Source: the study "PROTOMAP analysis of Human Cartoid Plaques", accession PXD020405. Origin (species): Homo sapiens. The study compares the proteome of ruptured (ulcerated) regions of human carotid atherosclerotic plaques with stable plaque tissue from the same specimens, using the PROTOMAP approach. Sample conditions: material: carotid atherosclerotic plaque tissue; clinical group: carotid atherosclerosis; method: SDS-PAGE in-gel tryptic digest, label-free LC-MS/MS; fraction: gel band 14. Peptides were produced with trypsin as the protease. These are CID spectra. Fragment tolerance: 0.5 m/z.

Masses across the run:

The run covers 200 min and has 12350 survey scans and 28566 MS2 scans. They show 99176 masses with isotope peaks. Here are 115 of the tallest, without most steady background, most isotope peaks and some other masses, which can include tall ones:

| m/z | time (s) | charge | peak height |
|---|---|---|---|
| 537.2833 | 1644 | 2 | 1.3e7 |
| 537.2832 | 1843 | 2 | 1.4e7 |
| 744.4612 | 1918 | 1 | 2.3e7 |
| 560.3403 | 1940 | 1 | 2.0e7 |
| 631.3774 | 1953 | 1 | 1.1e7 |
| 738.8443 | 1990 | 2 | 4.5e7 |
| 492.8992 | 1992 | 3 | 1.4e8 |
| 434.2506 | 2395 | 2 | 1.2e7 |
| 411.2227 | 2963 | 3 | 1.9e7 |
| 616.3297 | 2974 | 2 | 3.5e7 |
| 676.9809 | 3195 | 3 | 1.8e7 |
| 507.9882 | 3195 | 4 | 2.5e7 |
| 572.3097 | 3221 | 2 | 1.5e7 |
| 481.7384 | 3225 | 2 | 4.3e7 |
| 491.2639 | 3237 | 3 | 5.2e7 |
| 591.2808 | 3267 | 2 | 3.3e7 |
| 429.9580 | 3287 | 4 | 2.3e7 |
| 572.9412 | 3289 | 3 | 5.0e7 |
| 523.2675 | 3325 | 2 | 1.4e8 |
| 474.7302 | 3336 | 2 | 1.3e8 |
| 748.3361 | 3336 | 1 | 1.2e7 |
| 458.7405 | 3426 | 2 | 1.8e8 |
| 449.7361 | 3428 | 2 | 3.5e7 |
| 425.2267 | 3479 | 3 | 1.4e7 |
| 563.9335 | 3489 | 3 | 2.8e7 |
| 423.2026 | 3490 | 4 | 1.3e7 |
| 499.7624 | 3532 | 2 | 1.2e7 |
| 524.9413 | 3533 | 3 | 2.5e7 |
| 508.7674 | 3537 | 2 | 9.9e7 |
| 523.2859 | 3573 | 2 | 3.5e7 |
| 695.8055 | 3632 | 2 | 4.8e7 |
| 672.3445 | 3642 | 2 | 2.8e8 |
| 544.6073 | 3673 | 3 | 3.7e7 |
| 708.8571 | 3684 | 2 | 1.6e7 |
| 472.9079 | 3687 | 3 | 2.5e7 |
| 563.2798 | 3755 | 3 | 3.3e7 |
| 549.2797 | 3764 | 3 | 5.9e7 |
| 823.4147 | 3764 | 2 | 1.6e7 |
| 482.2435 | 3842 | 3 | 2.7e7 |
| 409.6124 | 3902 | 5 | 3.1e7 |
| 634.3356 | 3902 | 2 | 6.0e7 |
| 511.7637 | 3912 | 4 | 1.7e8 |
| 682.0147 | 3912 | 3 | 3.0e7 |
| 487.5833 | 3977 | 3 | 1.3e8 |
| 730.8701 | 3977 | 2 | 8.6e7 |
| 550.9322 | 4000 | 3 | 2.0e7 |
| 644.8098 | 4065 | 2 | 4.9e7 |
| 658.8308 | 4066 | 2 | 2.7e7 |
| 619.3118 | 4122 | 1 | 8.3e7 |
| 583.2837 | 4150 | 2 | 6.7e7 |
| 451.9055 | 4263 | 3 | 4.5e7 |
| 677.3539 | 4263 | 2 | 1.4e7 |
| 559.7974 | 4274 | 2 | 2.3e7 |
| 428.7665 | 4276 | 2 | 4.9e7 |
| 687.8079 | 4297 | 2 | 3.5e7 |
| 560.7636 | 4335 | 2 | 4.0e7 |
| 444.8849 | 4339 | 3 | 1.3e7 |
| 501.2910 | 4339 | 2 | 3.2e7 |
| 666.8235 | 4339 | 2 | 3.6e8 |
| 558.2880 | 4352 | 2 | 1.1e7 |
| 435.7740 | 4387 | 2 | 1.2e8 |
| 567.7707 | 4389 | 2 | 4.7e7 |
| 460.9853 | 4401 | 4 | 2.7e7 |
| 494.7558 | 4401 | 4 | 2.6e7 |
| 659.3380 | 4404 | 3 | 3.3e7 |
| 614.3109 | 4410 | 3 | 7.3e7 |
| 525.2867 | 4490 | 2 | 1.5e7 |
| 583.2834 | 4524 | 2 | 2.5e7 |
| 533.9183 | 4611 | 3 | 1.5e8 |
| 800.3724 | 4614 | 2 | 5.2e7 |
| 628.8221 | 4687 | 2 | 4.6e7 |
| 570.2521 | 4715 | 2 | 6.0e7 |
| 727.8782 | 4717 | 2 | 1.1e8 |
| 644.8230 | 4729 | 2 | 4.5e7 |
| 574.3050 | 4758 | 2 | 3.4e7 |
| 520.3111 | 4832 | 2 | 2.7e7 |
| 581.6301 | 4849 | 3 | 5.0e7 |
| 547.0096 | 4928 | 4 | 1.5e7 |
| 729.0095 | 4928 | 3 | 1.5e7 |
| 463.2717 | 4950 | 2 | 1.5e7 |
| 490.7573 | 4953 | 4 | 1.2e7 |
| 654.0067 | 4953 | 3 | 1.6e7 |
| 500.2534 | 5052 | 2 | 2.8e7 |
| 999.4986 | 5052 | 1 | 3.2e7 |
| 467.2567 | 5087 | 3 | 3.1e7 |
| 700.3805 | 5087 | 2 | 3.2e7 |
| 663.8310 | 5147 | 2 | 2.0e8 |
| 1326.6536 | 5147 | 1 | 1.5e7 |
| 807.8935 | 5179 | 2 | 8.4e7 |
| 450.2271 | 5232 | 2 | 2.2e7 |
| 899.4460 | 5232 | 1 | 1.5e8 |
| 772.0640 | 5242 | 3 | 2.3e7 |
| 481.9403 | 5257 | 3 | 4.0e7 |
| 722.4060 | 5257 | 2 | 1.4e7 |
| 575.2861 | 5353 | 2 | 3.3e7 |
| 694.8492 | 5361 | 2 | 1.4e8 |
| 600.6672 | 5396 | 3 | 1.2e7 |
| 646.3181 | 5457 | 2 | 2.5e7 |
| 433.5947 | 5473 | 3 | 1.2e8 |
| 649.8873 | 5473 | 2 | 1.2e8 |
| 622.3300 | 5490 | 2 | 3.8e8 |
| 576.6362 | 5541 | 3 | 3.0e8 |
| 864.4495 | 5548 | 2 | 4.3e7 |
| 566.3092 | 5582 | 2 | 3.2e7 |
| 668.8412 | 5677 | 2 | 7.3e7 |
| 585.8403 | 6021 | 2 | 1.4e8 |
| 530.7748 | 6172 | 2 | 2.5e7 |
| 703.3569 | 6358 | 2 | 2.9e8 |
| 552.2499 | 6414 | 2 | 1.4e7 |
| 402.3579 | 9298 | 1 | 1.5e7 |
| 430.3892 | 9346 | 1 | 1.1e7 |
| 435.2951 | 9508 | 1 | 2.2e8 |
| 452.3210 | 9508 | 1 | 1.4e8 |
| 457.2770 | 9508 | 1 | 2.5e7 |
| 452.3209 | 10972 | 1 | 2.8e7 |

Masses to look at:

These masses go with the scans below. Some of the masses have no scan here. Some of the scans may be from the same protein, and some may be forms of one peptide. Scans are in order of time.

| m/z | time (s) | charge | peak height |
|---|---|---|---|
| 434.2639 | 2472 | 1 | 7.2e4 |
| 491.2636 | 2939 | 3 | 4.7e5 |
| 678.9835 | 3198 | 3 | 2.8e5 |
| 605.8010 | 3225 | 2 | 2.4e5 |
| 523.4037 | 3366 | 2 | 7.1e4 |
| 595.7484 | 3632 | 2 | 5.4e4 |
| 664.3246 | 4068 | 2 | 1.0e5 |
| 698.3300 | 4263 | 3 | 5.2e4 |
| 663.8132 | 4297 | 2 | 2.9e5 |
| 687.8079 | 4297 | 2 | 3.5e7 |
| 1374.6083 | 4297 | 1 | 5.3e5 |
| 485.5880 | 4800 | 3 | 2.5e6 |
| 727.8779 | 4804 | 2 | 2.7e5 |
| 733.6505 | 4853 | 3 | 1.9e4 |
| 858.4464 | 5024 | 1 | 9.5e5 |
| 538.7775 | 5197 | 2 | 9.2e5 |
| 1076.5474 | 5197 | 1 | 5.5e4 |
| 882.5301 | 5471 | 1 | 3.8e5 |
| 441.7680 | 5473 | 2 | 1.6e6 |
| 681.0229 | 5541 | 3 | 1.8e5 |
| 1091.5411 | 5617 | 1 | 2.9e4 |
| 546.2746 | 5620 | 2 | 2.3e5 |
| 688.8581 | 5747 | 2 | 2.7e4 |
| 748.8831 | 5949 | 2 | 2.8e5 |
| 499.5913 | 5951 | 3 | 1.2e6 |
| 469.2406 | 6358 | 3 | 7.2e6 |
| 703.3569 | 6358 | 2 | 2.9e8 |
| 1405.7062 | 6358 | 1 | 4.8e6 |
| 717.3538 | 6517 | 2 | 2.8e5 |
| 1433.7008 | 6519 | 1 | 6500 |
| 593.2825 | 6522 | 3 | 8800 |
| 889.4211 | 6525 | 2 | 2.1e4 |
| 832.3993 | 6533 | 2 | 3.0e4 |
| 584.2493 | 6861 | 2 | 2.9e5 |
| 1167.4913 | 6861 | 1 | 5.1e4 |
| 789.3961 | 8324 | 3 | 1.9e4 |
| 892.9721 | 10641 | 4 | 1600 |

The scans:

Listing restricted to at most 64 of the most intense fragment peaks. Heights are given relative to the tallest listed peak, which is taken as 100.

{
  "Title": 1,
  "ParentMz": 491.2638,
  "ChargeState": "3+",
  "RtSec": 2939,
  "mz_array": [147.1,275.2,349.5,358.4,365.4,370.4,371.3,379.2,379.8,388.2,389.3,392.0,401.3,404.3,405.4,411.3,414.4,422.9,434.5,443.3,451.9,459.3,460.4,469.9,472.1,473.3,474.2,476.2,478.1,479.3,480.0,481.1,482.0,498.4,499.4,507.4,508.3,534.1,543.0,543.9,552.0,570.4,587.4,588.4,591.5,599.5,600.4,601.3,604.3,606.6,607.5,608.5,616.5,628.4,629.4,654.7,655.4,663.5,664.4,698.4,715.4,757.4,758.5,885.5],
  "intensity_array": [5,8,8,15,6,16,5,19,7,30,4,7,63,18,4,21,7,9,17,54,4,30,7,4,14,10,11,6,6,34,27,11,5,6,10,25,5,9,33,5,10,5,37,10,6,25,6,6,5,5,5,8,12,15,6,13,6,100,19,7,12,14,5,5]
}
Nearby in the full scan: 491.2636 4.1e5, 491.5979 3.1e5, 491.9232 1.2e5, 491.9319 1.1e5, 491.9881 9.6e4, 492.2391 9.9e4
Fragment ions:
663.5	b11²⁺
479.3	y8²⁺
543.0	b9²⁺
388.2	y3
499.4	y4-NH3
379.8	y6²⁺
147.1	y1
389.3	y3 iso1
Candidates, best first: {"EEQKAQEIQQLK": "90%"}
Source protein: Isoform 3 of Neuronal acetylcholine receptor subunit alpha-3 (CHRNA3, P32297-3)

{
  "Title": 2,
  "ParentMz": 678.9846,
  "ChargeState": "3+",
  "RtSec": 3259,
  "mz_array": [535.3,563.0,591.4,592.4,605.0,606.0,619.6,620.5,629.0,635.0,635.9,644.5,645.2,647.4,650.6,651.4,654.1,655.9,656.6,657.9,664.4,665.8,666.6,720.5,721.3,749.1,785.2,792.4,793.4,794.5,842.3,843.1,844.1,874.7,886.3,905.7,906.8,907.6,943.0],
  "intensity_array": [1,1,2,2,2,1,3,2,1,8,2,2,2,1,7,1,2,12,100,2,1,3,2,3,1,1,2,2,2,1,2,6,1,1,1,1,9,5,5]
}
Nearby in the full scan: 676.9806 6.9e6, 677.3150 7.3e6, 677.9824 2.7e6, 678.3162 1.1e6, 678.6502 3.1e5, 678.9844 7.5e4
Fragment ions:
619.6	y10²⁺
605.0	b10²⁺
Candidates, best first: {"FQQFSC(cam)LSLPSTWDYR": "60%", "other": "40%"}
Source protein: Isoform 3 of Integrin beta-1 (ITGB1, P05556-3) (or a close relative), if the peptide is right

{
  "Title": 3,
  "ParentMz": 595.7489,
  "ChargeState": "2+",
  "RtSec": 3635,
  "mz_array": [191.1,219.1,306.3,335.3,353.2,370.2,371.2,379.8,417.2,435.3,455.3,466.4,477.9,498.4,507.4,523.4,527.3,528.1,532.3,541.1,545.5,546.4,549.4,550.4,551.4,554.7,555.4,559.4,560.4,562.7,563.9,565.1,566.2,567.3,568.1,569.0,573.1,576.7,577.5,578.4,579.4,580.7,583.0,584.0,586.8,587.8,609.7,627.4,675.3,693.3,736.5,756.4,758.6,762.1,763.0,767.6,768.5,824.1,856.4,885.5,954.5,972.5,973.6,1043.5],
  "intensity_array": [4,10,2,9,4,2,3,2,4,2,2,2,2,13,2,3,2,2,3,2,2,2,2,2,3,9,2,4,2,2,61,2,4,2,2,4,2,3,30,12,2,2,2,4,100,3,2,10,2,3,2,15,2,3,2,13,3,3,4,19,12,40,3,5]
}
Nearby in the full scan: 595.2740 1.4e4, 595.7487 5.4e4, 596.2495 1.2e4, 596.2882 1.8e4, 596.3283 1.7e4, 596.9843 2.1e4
Fragment ions:
586.8	precursor-H2O²⁺
972.5	y8
885.5	y7
756.4	y6
498.4	y4
954.5	y8-H2O
627.4	y5
219.1	b2
335.3	y3
1043.5	y9
856.4	b7
191.1	a2
417.2	b4-H2O
693.3	b6
973.6	y8 iso1
435.3	b4
675.3	b6-H2O
Candidates, best first: {"M(ox)ASEEEYSTK": "99%"}
Source protein: Isoform 2 of Tropomyosin beta chain (TPM2, P07951-2) (or a close relative)

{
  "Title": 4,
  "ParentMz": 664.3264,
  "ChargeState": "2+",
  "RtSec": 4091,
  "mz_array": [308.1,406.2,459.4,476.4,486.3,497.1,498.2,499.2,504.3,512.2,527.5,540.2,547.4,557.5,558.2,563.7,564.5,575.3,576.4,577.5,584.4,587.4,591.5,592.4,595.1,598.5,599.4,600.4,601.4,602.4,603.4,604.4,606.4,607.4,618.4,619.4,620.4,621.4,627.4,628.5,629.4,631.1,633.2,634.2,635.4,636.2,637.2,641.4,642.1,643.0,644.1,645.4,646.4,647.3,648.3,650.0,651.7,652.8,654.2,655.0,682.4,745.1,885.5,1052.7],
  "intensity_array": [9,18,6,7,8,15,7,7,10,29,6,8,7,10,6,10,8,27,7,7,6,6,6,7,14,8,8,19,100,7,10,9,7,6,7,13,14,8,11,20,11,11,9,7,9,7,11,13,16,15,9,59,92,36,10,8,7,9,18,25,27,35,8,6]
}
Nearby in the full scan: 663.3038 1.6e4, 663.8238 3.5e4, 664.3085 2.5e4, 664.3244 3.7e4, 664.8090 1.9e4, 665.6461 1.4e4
Fragment ions:
646.4	y6
647.3	y6 iso1
682.4	b5
406.2	b3
547.4	y5
Candidates, best first: {"IYEM(ox)EVSALEK": "95%"}
Source protein: Uncharacterized protein C5orf52 (C5orf52, A6NGY3)

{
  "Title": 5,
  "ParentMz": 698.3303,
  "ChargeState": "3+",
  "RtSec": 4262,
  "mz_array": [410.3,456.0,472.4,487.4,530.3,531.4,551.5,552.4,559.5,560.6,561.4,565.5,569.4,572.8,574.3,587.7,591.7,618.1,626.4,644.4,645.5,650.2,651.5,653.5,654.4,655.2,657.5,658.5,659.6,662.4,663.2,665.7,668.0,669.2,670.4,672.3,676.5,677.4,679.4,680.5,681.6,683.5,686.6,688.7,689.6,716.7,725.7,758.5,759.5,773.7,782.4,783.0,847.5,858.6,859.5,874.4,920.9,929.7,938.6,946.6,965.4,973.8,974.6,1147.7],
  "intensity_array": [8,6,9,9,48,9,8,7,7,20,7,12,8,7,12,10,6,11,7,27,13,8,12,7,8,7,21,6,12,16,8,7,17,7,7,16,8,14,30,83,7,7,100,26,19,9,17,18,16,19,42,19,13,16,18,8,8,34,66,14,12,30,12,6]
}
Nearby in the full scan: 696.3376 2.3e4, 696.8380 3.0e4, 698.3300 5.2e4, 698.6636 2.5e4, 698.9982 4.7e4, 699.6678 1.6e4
Fragment ions:
938.6	b16²⁺
530.3	y5
782.4	b13²⁺
929.7	b16-H2O²⁺
644.4	y6
773.7	b13-H2O²⁺
859.5	y8
758.5	y7
668.0	y12²⁺
725.7	b12²⁺
858.6	b7
672.3	b5
946.6	y9
645.5	y6 iso1
565.5	b9-H2O²⁺
574.3	b9²⁺
618.1	b10²⁺ or y11²⁺
487.4	b8²⁺
654.4	b5-H2O
626.4	y6-H2O
1147.7	b9
Candidates, best first: {"C(cam)REILSVDC(pam)STNNPSQAK": "90%"}
Source protein: Clusterin (CLU, P10909)

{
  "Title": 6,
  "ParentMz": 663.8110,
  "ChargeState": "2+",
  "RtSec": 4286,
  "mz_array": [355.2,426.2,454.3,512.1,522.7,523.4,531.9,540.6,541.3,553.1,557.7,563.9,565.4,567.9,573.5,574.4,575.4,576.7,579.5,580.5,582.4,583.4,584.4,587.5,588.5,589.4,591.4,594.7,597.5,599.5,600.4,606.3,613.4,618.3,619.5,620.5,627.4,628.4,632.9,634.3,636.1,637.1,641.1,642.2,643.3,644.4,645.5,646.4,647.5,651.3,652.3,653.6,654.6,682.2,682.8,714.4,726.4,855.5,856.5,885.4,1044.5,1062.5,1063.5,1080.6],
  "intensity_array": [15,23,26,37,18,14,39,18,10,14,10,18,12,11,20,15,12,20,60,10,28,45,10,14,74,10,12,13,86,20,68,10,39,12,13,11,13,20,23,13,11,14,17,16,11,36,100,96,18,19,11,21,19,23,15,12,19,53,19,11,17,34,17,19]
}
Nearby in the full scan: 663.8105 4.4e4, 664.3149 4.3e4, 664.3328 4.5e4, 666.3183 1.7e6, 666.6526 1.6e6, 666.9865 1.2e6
Fragment ions:
597.5	b10²⁺
855.5	y7
613.4	y5
1062.5	b9-H2O
454.3	b4-H2O
599.5	y10²⁺
726.4	y6
1080.6	b9
856.5	y7 iso1
355.2	b3-H2O
714.4	b6
Candidates, best first: {"EENVEIHQTLD": "99%"}
Source protein: Isoform 2 of Tropomyosin beta chain (TPM2, P07951-2) (or a close relative)

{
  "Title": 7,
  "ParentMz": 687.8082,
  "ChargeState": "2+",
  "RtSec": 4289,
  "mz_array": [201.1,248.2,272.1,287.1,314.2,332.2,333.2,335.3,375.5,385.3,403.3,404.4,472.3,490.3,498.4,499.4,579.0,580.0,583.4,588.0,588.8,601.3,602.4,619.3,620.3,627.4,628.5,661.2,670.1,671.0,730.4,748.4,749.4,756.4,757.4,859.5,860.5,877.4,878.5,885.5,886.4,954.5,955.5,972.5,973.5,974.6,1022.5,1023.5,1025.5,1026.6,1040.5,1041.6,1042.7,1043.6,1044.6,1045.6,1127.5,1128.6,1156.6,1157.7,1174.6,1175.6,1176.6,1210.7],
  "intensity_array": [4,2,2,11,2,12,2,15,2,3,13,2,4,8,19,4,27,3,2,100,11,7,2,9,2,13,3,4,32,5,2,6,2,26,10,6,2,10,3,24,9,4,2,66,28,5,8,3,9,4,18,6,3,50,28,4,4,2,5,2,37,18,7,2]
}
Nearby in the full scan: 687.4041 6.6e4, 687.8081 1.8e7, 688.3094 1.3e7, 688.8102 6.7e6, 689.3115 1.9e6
Compared with scan 3, this peptide measures about 184.12 Da heavier. Recurring here: that scan's y3, y4, y5, y6, y7, y8 and y9. Moved by the same mass: that scan's b2 to 403.3 (b4 here), b4 to 619.3 (b6 here), b6 to 877.4 (b8 here), b7 to 1040.5 (b9 here).
Fragment ions:
588.0	y10²⁺
972.5	y8
1043.6	y9
1174.6	y10
973.5	y8 iso1
1044.6	y9 iso1
579.0	y10-H2O²⁺
756.4	y6
885.5	y7
498.4	y4
1175.6	y10 iso1
1040.5	b9
335.3	y3
403.3	b4
627.4	y5
332.2	b3
757.4	y6 iso1
877.4	b8
886.4	y7 iso1
619.3	b6
1025.5	y9-H2O
490.3	b5
1022.5	b9-H2O
601.3	b6-H2O
859.5	b8-H2O
1041.6	b9 iso1
748.4	b7
1156.6	y10-H2O
954.5	y8-H2O
1127.5	b10
472.3	b5-H2O
499.4	y4 iso1
201.1	b2
878.5	b8 iso1
1023.5	b9-H2O iso1
628.5	y5 iso1
385.3	b4-H2O
248.2	y2
404.4	b4 iso1
314.2	b3-H2O
1128.6	b10 iso1
1210.7	b11-H2O
620.3	b6 iso1
730.4	b7-H2O
1157.7	y10-H2O iso1
749.4	b7 iso1
Candidates, best first: {"SLMASEEEYSTK": "99%"}
Source protein: Isoform 2 of Tropomyosin beta chain (TPM2, P07951-2) (or a close relative)

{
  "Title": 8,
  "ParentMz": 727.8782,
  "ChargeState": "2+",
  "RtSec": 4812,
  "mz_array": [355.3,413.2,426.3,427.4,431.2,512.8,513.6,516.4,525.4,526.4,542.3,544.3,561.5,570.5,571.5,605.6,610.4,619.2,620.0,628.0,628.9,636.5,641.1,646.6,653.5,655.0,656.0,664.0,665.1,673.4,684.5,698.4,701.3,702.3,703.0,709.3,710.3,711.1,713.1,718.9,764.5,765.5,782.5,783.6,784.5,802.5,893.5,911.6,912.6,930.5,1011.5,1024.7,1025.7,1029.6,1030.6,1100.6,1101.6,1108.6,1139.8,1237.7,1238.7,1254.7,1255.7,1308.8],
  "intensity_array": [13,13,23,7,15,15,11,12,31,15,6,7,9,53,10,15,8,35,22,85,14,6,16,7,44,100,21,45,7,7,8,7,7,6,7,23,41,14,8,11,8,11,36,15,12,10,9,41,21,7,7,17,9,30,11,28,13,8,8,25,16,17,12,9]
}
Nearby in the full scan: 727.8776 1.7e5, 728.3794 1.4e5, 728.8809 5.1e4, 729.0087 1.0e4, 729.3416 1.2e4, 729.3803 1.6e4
Fragment ions:
655.0	b12²⁺
628.0	y11²⁺
570.5	y10²⁺
653.5	y6
911.6	y8
782.5	y7
525.4	y5
1029.6	b9
1100.6	b10
1237.7	b11
426.3	y4
912.6	y8 iso1
1024.7	y9
1254.7	y11
1238.7	b11 iso1
512.8	y9²⁺
431.2	b4
783.6	y7 iso1
1101.6	b10 iso1
355.3	y3
413.2	b4-H2O
516.4	a5
1255.7	y11 iso1
1030.6	b9 iso1
718.9	precursor-H2O²⁺
765.5	y7-NH3
802.5	b7
893.5	y8-H2O
1308.8	b12
1025.7	y9 iso1
561.5	y10-H2O²⁺
684.5	y12²⁺
764.5	y7-H2O
1139.8	y10
673.4	b6
427.4	y4 iso1
544.3	b5
930.5	b8
1011.5	b9-H2O
636.5	y6-NH3
Candidates, best first: {"SIDDLEEKVAHAK": "99%"}
Source protein: Isoform 3 of Tropomyosin alpha-1 chain (TPM1, P09493-3) (or a close relative)

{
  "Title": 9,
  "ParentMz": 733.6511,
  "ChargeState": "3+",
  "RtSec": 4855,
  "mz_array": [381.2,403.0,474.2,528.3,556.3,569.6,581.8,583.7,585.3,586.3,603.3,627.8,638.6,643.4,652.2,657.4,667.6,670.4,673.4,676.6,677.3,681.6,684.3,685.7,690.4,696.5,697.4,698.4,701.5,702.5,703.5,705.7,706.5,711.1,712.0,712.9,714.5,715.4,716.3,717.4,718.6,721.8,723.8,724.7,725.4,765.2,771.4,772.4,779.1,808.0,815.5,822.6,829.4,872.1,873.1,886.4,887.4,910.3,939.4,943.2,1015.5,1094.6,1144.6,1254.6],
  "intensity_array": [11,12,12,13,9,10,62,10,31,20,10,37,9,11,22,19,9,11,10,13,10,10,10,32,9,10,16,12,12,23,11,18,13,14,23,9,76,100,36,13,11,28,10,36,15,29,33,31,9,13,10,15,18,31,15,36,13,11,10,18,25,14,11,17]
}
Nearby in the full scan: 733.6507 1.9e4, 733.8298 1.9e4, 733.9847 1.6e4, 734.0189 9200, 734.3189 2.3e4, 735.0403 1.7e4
Fragment ions:
886.4	y8
771.4	y7
685.7	y12²⁺
585.3	y5
1015.5	y9
657.4	b13²⁺
943.2	y18²⁺
829.4	b9
697.4	y6-NH3
822.6	y15²⁺
808.0	b16²⁺
887.4	y8 iso1
643.4	b7
1144.6	y10
381.2	y3
556.3	b6
779.1	y14²⁺
Candidates, best first: {"GEKGPSSEGPEEEDGEGFSFK": "99%"}
Source protein: Matrix-remodeling-associated protein 7 (MXRA7, P84157)

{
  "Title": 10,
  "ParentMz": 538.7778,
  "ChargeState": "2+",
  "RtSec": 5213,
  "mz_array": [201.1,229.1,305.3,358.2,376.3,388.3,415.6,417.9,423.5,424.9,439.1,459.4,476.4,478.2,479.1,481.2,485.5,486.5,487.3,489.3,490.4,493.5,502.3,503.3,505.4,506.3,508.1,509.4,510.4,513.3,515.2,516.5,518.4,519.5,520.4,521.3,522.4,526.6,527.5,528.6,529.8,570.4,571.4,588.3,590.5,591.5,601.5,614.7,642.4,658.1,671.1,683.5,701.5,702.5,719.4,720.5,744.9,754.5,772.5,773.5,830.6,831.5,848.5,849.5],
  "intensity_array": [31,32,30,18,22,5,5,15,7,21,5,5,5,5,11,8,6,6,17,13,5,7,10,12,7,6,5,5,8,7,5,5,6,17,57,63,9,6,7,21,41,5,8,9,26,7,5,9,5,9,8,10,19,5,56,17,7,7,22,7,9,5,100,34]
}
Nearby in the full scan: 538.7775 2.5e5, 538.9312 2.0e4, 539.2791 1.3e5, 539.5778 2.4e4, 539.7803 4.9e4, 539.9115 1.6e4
Fragment ions:
848.5	y8
719.4	y7
529.8	precursor-H2O²⁺
849.5	y8 iso1
229.1	b2
201.1	a2
305.3	y3
590.5	y6
376.3	y4
772.5	b7
424.9	y8²⁺
701.5	b6 or y7-H2O
358.2	b3
487.3	b4
720.5	y7 iso1
489.3	y5
683.5	b6-H2O
588.3	b5
773.5	b7 iso1
754.5	b7-H2O
591.5	y6 iso1
570.4	b5-H2O
490.4	y5 iso1
Candidates, best first: {"DLEETLASAK": "99%"}
Source protein: Isoform 2 of Tropomyosin beta chain (TPM2, P07951-2) (or a close relative)

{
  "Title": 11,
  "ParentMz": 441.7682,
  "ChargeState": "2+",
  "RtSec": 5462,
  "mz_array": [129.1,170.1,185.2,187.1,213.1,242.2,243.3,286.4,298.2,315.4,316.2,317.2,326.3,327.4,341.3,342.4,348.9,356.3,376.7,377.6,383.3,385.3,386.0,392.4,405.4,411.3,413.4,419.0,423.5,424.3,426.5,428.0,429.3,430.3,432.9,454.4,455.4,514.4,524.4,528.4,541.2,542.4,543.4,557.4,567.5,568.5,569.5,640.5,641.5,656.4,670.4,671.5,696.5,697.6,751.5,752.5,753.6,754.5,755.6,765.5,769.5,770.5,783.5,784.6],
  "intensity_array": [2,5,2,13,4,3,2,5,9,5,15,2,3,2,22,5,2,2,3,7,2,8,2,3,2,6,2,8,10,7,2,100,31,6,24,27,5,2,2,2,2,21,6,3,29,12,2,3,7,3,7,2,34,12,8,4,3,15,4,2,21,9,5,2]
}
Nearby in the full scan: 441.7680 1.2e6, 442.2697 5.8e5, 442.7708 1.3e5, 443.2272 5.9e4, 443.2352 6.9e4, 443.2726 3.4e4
Fragment ions:
429.3	b4
454.4	y4
432.9	precursor-H2O²⁺
341.3	y3
542.4	b5
769.5	y7
770.5	y7 iso1
751.5	y7-H2O
430.3	b4 iso1
411.3	b4-H2O
543.4	b5 iso1
455.4	y4 iso1
656.4	y6
129.1	y1-H2O
514.4	a5
Candidates, best first: {"ILDSIPPK": "99%"}
Source protein: Target of Nesh-SH3 (ABI3BP, Q7Z7G0)

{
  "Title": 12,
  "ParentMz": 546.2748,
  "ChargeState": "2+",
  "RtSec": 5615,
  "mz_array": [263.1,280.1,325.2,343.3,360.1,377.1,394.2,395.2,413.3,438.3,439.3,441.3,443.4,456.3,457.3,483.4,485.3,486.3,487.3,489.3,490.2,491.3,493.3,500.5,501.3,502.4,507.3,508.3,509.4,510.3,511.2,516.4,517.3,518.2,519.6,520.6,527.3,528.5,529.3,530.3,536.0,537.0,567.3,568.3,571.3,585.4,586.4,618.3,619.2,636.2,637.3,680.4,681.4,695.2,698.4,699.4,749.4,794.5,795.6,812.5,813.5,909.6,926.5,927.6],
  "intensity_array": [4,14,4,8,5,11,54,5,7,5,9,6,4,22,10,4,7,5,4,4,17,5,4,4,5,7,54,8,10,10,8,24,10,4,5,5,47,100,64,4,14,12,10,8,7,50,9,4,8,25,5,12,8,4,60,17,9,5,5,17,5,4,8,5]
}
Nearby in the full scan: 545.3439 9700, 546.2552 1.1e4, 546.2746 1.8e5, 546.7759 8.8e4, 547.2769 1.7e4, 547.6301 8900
Fragment ions:
698.4	b6
507.3	y4
394.2	y3
585.4	b5
636.2	y5
456.3	b4
699.4	b6 iso1
490.2	y4-NH3
812.5	b7
280.1	y2
680.4	b6-H2O
377.1	y3-NH3
567.3	b5-H2O
586.4	b5 iso1
439.3	b4-NH3
749.4	y6
926.5	b8
508.3	y4 iso1
619.2	y5-NH3
343.3	b3
395.2	y3 iso1
813.5	b7 iso1
438.3	b4-H2O
794.5	b7-H2O
927.6	b8 iso1
491.3	y4-NH3 iso1
637.3	y5 iso1
263.1	y2-NH3
909.6	b8-NH3
325.2	b3-H2O
618.3	y5-H2O
Candidates, best first: {"QTLLELNNM(ox)": "99%"}
Source protein: Isoform 3 of Tropomyosin alpha-1 chain (TPM1, P09493-3) (or a close relative)

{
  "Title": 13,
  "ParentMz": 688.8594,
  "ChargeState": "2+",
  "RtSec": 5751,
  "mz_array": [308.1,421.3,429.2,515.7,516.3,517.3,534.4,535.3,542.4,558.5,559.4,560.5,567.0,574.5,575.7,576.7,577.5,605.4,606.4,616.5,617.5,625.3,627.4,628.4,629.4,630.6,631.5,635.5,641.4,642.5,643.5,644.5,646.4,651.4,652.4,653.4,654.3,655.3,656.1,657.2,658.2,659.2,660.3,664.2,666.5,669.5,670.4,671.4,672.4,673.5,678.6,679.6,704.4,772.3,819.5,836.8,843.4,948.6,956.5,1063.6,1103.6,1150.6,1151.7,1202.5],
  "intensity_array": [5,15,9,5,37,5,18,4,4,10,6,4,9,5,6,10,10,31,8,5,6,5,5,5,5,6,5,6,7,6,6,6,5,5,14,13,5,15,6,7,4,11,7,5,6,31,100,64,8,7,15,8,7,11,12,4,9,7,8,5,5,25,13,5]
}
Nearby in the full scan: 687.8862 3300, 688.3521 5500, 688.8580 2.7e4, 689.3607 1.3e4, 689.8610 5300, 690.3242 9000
Fragment ions:
516.3	y4-H2O
605.4	y5
1150.6	y10
534.4	y4
655.3	b6-H2O
421.3	y3
1151.7	y10 iso1
819.5	y7
772.3	b7
558.5	b5
429.2	b4
843.4	b8
567.0	y10-H2O²⁺
606.4	y5 iso1
956.5	b9
704.4	y6
948.6	y8
656.1	b6-H2O iso1
1202.5	b11
1103.6	b10
1063.6	y9
535.3	y4 iso1
Candidates, best first: {"LLSDEDVALM(ox)VR": "99%"}
Source protein: Neutrophil cytosol factor 4 (NCF4, Q15080)

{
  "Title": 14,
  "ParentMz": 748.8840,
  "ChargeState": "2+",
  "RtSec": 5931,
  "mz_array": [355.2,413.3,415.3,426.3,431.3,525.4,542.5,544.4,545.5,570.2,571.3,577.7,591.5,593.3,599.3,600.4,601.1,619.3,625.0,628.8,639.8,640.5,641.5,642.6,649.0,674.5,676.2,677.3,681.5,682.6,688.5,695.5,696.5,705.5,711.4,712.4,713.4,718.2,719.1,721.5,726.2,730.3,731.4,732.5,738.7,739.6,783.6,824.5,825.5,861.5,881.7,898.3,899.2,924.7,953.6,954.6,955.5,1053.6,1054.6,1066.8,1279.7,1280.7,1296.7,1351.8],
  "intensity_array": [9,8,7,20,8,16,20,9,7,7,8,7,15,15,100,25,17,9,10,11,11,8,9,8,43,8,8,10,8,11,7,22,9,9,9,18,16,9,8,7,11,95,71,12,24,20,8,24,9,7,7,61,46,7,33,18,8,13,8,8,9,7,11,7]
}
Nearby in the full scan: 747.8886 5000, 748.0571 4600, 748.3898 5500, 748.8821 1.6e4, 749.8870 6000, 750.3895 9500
Relative to scan 8, this peptide measures about 42.01 Da heavier. The peaks in common include scan 8's b4, b5, y3, y4 and y5. Shifted by that mass: scan 8's b11 to 1279.7, y6 to 695.5, y7 to 824.5, y8 to 953.6, y9 to 1066.8.
Fragment ions:
649.0	y11²⁺
953.6	y8
824.5	y7
695.5	y6
426.3	y4
954.6	y8 iso1
525.4	y5
591.5	y10²⁺
1053.6	b9-H2O
1296.7	y11
544.4	b5
696.5	y6 iso1
705.5	y12²⁺
1279.7	b11
355.2	y3
825.5	y7 iso1
1066.8	y9
431.3	b4
413.3	b4-H2O
1280.7	b11 iso1
Candidates, best first: {"SIDDLEEK(ac)VAHAK": "90%"}
Source protein: Isoform 3 of Tropomyosin alpha-1 chain (TPM1, P09493-3) (or a close relative)

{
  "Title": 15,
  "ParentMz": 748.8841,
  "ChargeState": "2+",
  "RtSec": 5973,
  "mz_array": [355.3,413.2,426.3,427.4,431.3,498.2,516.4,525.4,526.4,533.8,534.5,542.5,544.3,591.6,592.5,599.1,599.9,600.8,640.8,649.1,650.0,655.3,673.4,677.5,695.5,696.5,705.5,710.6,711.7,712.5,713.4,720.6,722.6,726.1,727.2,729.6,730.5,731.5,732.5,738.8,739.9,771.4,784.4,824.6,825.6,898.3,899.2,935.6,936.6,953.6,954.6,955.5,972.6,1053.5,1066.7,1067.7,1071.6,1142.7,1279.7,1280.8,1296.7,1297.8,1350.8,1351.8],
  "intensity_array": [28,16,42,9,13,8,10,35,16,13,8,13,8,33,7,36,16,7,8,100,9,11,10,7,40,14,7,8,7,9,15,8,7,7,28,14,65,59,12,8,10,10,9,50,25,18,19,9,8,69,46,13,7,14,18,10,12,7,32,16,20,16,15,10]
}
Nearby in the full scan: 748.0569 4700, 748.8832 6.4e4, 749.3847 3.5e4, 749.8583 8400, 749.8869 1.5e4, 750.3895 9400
The same precursor as scan 14. Shared peaks include scan 14's y6, y7, y8, y9, y10²⁺, y11, y11²⁺ and y12²⁺.
Fragment ions:
649.1	y11²⁺
953.6	y8
824.6	y7
954.6	y8 iso1
426.3	y4
695.5	y6
525.4	y5
591.6	y10²⁺
1279.7	b11
355.3	y3
825.6	y7 iso1
1296.7	y11
1066.7	y9
413.2	b4-H2O
1280.8	b11 iso1
1297.8	y11 iso1
1350.8	b12
696.5	y6 iso1
533.8	y9²⁺
431.3	b4
1071.6	b9
655.3	b6-H2O
1351.8	b12 iso1
739.9	precursor-H2O²⁺
1067.7	y9 iso1
673.4	b6
516.4	a5
784.4	b7-H2O
427.4	y4 iso1
935.6	y8-H2O
544.3	b5
677.5	y6-H2O
1142.7	b10
972.6	b8
705.5	y12²⁺
Candidates, best first: {"SIDDLEEK(ac)VAHAK": "90%"}
Source protein: Isoform 3 of Tropomyosin alpha-1 chain (TPM1, P09493-3) (or a close relative)

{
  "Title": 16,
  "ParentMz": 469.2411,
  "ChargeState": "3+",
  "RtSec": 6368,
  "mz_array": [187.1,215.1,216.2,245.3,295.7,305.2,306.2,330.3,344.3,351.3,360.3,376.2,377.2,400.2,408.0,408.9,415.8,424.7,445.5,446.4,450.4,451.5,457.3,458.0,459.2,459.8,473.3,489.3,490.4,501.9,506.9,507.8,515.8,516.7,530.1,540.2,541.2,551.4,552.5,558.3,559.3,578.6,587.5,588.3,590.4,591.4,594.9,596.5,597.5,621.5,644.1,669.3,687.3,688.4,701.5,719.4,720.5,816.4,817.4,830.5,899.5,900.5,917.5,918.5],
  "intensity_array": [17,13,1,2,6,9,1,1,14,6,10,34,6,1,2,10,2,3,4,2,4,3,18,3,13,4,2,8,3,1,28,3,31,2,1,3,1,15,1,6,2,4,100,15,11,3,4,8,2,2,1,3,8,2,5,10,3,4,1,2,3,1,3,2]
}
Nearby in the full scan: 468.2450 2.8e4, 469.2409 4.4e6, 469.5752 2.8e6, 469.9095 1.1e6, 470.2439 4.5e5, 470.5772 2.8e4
Relative to scan 10, this peptide measures about 329.16 Da heavier. The peaks in common include scan 10's y3, y4, y5, y6, y7 and y8²⁺. Moved by the same mass: scan 10's b2 to 558.3 (b5 here), b3 to 687.3 (b6 here), b4 to 816.4 (b7 here), b5 to 917.5 (b8 here).
Fragment ions:
587.5	y11-H2O²⁺
376.2	y4
515.8	b9²⁺
506.9	b9-H2O²⁺
187.1	a2
551.4	b10²⁺
344.3	b6²⁺
459.2	b8²⁺
215.1	b2
590.4	y6
719.4	y7
408.9	b7²⁺
360.3	y7²⁺
305.2	y3
489.3	y5
596.5	y11²⁺
687.3	b6
377.2	y4 iso1
295.7	y6²⁺
558.3	b5
594.9	b11²⁺
816.4	b7
490.4	y5 iso1
917.5	b8
424.7	y8²⁺
591.4	y6 iso1
669.3	b6-H2O
540.2	b5-H2O
720.5	y7 iso1
415.8	y8-H2O²⁺
688.4	b6 iso1
918.5	b8 iso1
559.3	b5 iso1
817.4	b7 iso1
541.2	b5-H2O iso1
Candidates, best first: {"TIDDLEETLASAK": "99%"}
Source protein: Isoform 2 of Tropomyosin beta chain (TPM2, P07951-2) (or a close relative)

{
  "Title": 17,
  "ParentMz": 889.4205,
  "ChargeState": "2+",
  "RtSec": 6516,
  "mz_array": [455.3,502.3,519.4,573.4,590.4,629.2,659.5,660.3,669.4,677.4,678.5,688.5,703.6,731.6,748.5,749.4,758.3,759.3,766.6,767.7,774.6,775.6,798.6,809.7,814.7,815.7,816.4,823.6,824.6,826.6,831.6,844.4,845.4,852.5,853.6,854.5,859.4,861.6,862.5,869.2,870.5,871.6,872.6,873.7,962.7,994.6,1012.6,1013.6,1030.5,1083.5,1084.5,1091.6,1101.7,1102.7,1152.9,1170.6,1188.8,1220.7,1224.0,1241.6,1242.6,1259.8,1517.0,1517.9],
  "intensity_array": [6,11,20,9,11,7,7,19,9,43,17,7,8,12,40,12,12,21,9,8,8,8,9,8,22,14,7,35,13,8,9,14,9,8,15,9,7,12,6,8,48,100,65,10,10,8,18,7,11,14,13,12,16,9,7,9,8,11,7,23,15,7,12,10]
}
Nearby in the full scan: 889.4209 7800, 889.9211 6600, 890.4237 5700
Relative to scan 16, this peptide measures about 372.12 Da heavier. Recurring here: scan 16's b7. Moved by the same mass: that scan's y3 to 677.4 (y6 here), y4 to 748.5 (y7 here), y5 to 861.6 (y8 here), y6 to 962.7 (y9 here), y7 to 1091.6 (y10 here).
Fragment ions:
677.4	y6
748.5	y7
823.6	b15²⁺
519.4	y4
660.3	y6-NH3
1012.6	b9-H2O
678.5	y6 iso1
1101.7	b10
749.4	y7 iso1
861.6	y8
1091.6	y10
590.4	y5
1030.5	b9
502.3	y4-NH3
1220.7	y11
962.7	y9
1102.7	b10 iso1
669.4	b6-H2O
798.6	b7-H2O
573.4	y5-NH3
1188.8	b11
816.4	b7
1259.8	b12
862.5	y8 iso1
Candidates, best first: {"TIDDLEETLASAKEEN": "99%"}
Source protein: Isoform 2 of Tropomyosin beta chain (TPM2, P07951-2) (or a close relative)

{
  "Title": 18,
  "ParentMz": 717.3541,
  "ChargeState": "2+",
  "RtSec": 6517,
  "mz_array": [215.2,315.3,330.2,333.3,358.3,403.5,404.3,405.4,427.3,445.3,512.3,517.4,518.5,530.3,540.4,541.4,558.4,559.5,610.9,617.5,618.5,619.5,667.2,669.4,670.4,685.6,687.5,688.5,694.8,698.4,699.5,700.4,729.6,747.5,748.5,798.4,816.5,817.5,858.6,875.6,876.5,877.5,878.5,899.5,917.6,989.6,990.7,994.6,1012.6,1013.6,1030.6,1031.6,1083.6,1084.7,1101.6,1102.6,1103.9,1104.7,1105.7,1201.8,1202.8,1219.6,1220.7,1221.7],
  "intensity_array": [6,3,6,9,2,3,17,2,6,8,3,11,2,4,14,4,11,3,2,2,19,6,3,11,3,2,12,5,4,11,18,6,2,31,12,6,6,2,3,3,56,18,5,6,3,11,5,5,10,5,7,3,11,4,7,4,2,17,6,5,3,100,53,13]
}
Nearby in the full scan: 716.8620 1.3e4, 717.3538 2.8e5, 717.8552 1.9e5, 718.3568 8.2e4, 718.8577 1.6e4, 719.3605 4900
Against scan 16, the neutral mass is about 27.99 Da heavier. The peaks in common include scan 16's b2, b5, b6, b7 and b8. Shifted by that mass: scan 16's y3 to 333.3, y4 to 404.3, y5 to 517.4, y6 to 618.5, y7 to 747.5.
Fragment ions:
1219.6	y11
876.5	y8
1220.7	y11 iso1
747.5	y7
618.5	y6
877.5	y8 iso1
404.3	y4
1104.7	y10
540.4	b5-H2O
687.5	b6
748.5	y7 iso1
669.4	b6-H2O
517.4	y5
1083.6	b10-H2O
989.6	y9
558.4	b5
1012.6	b9-H2O
333.3	y3
445.3	b4
1101.6	b10
1030.6	b9
1105.7	y10 iso1
816.5	b7
215.2	b2
330.2	b3
798.4	b7-H2O
619.5	y6 iso1
427.3	b4-H2O
899.5	b8-H2O
688.5	b6 iso1
1013.6	b9-H2O iso1
990.7	y9 iso1
1084.7	b10-H2O iso1
541.4	b5-H2O iso1
1102.6	b10 iso1
530.3	a5
917.6	b8
670.4	b6-H2O iso1
858.6	y8-H2O
315.3	y3-H2O
559.5	b5 iso1
1031.6	b9 iso1
405.4	y4 iso1
817.5	b7 iso1
518.5	y5 iso1
Candidates, best first: {"TIDDLEETLAS(fo)AK": "90%"}
Source protein: Isoform 2 of Tropomyosin beta chain (TPM2, P07951-2) (or a close relative)

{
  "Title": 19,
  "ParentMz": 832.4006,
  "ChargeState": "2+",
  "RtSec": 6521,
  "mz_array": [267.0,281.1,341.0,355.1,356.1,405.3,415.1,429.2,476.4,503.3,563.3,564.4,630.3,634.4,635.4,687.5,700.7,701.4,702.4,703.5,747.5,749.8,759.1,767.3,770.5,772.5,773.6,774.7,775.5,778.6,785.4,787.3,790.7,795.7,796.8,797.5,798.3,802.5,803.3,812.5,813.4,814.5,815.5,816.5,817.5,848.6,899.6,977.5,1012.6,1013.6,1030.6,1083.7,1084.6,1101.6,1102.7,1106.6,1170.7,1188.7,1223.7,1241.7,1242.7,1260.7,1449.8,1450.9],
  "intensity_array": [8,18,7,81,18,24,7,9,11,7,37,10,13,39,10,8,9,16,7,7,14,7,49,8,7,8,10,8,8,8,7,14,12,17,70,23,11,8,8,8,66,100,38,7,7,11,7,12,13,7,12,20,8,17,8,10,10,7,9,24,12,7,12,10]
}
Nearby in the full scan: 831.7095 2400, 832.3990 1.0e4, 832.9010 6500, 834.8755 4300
Against scan 17, this peptide measures about 114.04 Da lighter. Recurring here: scan 17's b9, b10 and b11. Moved by the same mass: scan 17's y4 to 405.3 (y3 here), y5 to 476.4 (y4 here), y6 to 563.3 (y5 here), y7 to 634.4 (y6 here), y8 to 747.5 (y7 here).
Fragment ions:
759.1	b14²⁺
634.4	y6
563.3	y5
405.3	y3
1241.7	b12-H2O
1083.7	b10-H2O
1101.6	b10
747.5	y7
1012.6	b9-H2O
1242.7	b12-H2O iso1
977.5	y9
1030.6	b9
1449.8	y13
476.4	y4
848.6	y8
1450.9	y13 iso1
635.4	y6 iso1
1106.6	y10
1170.7	b11-H2O
564.4	y5 iso1
687.5	b6
1102.7	b10 iso1
1084.6	b10-H2O iso1
1188.7	b11
1013.6	b9-H2O iso1
899.6	b8-H2O
Candidates, best first: {"TIDDLEETLASAKEE": "99%"}
Source protein: Isoform 2 of Tropomyosin beta chain (TPM2, P07951-2) (or a close relative)

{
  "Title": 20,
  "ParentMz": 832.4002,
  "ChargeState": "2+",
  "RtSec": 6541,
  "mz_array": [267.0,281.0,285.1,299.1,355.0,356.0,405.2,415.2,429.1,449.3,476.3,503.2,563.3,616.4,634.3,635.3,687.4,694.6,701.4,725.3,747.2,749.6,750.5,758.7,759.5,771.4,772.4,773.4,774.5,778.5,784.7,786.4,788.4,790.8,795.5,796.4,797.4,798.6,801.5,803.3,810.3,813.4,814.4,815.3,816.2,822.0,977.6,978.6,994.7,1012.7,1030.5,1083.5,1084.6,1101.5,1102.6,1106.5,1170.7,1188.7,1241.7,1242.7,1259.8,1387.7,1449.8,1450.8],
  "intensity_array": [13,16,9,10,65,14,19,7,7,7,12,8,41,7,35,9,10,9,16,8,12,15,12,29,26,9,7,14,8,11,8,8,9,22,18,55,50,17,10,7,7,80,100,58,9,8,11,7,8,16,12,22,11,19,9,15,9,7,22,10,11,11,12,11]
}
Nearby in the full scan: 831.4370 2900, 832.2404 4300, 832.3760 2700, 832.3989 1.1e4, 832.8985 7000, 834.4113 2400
Same precursor as scan 19 and at about the same time. The peaks in common include scan 19's b11, y3, y4, y5, y6, y9, y10 and y13.
Fragment ions:
563.3	y5
634.3	y6
1083.5	b10-H2O
1101.5	b10
405.2	y3
1106.5	y10
476.3	y4
1030.5	b9
1449.8	y13
1387.7	b13
1450.8	y13 iso1
977.6	y9
1084.6	b10-H2O iso1
687.4	b6
635.3	y6 iso1
1102.6	b10 iso1
788.4	a7
725.3	y13²⁺
616.4	y6-H2O
978.6	y9 iso1
1188.7	b11
Candidates, best first: {"TIDDLEETLASAKEE": "99%"}
Source protein: Isoform 2 of Tropomyosin beta chain (TPM2, P07951-2) (or a close relative)

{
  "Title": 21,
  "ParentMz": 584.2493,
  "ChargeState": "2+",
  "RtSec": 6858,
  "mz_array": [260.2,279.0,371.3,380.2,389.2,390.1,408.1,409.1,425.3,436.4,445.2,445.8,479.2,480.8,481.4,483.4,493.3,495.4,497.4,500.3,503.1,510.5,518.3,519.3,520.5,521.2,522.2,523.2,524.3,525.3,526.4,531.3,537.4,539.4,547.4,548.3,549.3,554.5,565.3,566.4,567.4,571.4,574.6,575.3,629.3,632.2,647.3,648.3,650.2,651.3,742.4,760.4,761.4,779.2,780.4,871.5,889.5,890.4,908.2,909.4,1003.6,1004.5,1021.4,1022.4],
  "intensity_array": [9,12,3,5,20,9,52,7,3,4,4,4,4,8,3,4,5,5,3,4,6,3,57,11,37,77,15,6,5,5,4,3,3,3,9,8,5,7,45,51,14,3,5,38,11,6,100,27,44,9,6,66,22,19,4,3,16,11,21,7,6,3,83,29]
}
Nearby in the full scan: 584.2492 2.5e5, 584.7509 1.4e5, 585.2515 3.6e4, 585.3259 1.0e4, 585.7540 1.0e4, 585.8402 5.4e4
Fragment ions:
647.3	y5
1021.4	b8
521.2	b4
518.3	y4
650.2	b5
575.3	precursor-H2O²⁺
1022.4	b8 iso1
648.3	y5 iso1
908.2	b7
389.2	y3
779.2	b6
522.2	b4 iso1
519.3	y4 iso1
629.3	y5-H2O
260.2	y2
651.3	b5 iso1
390.1	b3
909.4	b7 iso1
632.2	b5-H2O
503.1	b4-H2O
780.4	b6 iso1
500.3	y4-H2O
371.3	y3-H2O
Candidates, best first: {"MEEMEEELK": "99%"}
Source protein: E3 ubiquitin-protein ligase TRIM9 (TRIM9, Q9C026)

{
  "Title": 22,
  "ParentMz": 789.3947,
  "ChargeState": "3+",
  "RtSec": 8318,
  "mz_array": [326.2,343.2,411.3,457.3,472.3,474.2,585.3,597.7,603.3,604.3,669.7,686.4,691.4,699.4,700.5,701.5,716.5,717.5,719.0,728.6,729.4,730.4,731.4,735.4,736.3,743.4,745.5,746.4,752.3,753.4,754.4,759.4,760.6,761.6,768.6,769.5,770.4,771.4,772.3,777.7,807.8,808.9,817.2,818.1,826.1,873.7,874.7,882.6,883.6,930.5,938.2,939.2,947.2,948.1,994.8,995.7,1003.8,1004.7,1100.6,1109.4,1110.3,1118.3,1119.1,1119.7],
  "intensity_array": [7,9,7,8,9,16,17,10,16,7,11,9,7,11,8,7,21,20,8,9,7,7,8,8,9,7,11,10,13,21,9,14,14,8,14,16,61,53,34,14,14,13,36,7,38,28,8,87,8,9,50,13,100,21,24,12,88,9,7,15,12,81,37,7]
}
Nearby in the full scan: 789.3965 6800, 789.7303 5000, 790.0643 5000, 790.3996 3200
Fragment ions:
947.2	b16²⁺
1003.8	b17²⁺
882.6	b15²⁺
1118.3	b19²⁺
938.2	b16-H2O²⁺
826.1	b14²⁺
1119.1	y19²⁺
817.2	b14-H2O²⁺
716.5	y6
585.3	y5-H2O
474.2	y4
769.5	b13²⁺
603.3	y5
597.7	b10²⁺
472.3	b4
930.5	y8
343.2	y3-H2O
457.3	y4-NH3
719.0	b12²⁺
604.3	y5 iso1
Candidates, best first: {"EENVEIHQTLDQTLLELNN(deam)L": "55%", "EENVEIHQTLDQTLLELN(deam)NL": "45%"}
Same sequence; the site is what is uncertain.
Source protein: Isoform 2 of Tropomyosin beta chain (TPM2, P07951-2) (or a close relative)

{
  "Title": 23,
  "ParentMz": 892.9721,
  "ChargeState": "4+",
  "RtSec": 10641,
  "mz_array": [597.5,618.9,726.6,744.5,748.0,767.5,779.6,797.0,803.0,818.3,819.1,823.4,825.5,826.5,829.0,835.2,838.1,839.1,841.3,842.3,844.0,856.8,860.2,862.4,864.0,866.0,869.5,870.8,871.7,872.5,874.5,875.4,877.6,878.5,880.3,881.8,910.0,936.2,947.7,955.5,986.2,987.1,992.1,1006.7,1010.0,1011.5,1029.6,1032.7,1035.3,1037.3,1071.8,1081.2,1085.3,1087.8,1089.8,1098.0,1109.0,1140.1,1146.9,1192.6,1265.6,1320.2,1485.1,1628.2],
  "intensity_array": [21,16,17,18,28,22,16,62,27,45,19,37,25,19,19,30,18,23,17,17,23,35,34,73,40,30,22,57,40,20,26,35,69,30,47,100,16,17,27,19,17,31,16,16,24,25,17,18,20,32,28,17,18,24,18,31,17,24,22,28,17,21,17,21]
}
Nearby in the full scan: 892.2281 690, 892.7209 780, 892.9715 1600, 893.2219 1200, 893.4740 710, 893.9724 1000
Fragment ions:
860.2	y15²⁺
1037.3	b18²⁺
1071.8	b10-H2O
1628.2	y28²⁺
1089.8	b10
618.9	b11²⁺
Candidates, best first: {"LKAKSLLVVHFWAPWAPQC(cam)AQMNEVMAELAK at M+2": "25%", "other": "75%"}
Source protein: Glutaredoxin-3 (GLRX3, O76003), if the peptide is right

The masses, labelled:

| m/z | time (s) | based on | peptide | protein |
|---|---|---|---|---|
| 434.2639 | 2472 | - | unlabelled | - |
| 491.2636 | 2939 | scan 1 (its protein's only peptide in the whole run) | EEQKAQEIQQLK | CHRNA3 (rests on one peptide) |
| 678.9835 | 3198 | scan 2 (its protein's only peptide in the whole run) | FQQFSC(cam)LSLPSTWDYR (uncertain) | ITGB1 (or a close relative), if the peptide is right (rests on one peptide) |
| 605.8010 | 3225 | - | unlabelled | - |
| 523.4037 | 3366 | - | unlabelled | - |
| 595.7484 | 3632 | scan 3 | M(ox)ASEEEYSTK | TPM2 (or a close relative) |
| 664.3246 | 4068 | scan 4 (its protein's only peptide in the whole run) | IYEM(ox)EVSALEK | C5orf52 (rests on one peptide) |
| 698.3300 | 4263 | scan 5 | C(cam)REILSVDC(pam)STNNPSQAK | CLU |
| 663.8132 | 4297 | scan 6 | EENVEIHQTLD | TPM2 (or a close relative) |
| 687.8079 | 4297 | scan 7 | SLMASEEEYSTK | TPM2 (or a close relative) |
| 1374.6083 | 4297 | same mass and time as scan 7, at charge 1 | SLMASEEEYSTK | TPM2 (or a close relative) |
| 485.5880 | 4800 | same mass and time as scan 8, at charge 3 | SIDDLEEKVAHAK | TPM1 (or a close relative) |
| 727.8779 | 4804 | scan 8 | SIDDLEEKVAHAK | TPM1 (or a close relative) |
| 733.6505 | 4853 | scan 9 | GEKGPSSEGPEEEDGEGFSFK | MXRA7 |
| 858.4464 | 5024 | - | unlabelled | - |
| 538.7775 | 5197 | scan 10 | DLEETLASAK | TPM2 (or a close relative) |
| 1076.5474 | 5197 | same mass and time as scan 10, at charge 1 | DLEETLASAK | TPM2 (or a close relative) |
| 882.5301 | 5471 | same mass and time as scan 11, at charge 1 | ILDSIPPK | ABI3BP |
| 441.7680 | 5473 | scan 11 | ILDSIPPK | ABI3BP |
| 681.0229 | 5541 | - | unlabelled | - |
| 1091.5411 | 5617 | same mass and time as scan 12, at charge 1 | QTLLELNNM(ox) | TPM1 (or a close relative) |
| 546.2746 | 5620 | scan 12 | QTLLELNNM(ox) | TPM1 (or a close relative) |
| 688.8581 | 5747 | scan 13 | LLSDEDVALM(ox)VR | NCF4 |
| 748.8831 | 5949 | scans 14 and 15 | SIDDLEEK(ac)VAHAK | TPM1 (or a close relative) |
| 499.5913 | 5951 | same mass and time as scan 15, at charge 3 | SIDDLEEK(ac)VAHAK | TPM1 (or a close relative) |
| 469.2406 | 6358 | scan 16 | TIDDLEETLASAK | TPM2 (or a close relative) |
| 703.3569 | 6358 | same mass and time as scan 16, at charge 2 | TIDDLEETLASAK | TPM2 (or a close relative) |
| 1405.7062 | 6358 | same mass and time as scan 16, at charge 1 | TIDDLEETLASAK | TPM2 (or a close relative) |
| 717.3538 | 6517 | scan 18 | TIDDLEETLAS(fo)AK | TPM2 (or a close relative) |
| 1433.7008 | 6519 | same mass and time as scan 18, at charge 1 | TIDDLEETLAS(fo)AK | TPM2 (or a close relative) |
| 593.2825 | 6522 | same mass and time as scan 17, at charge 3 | TIDDLEETLASAKEEN | TPM2 (or a close relative) |
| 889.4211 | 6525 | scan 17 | TIDDLEETLASAKEEN | TPM2 (or a close relative) |
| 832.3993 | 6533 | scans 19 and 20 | TIDDLEETLASAKEE | TPM2 (or a close relative) |
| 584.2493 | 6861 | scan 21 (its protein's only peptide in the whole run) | MEEMEEELK | TRIM9 (rests on one peptide) |
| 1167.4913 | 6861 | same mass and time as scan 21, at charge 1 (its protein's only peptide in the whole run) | MEEMEEELK | TRIM9 (rests on one peptide) |
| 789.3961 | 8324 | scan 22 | EENVEIHQTLDQTLLELNN(deam)L (site uncertain) | TPM2 (or a close relative) |
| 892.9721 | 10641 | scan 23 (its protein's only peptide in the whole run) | LKAKSLLVVHFWAPWAPQC(cam)AQMNEVMAELAK at M+2 (only a guess) | GLRX3, if the peptide is right (rests on one peptide) |

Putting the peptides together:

- Scans 3, 6, 7, 10, 16, 17, 18, 19, 20 and 22: 8 peptides of Isoform 2 of Tropomyosin beta chain (TPM2, P07951-2). These scans cover residues 206-217 and 252-284 of its 284 residues. Each could also come from a close relative.
- Scans 8, 12, 14 and 15: 2 peptides of Isoform 3 of Tropomyosin alpha-1 chain (TPM1, P09493-3). These scans cover residues 252-264 and 276-284 of its 284 residues. Each could also come from a close relative.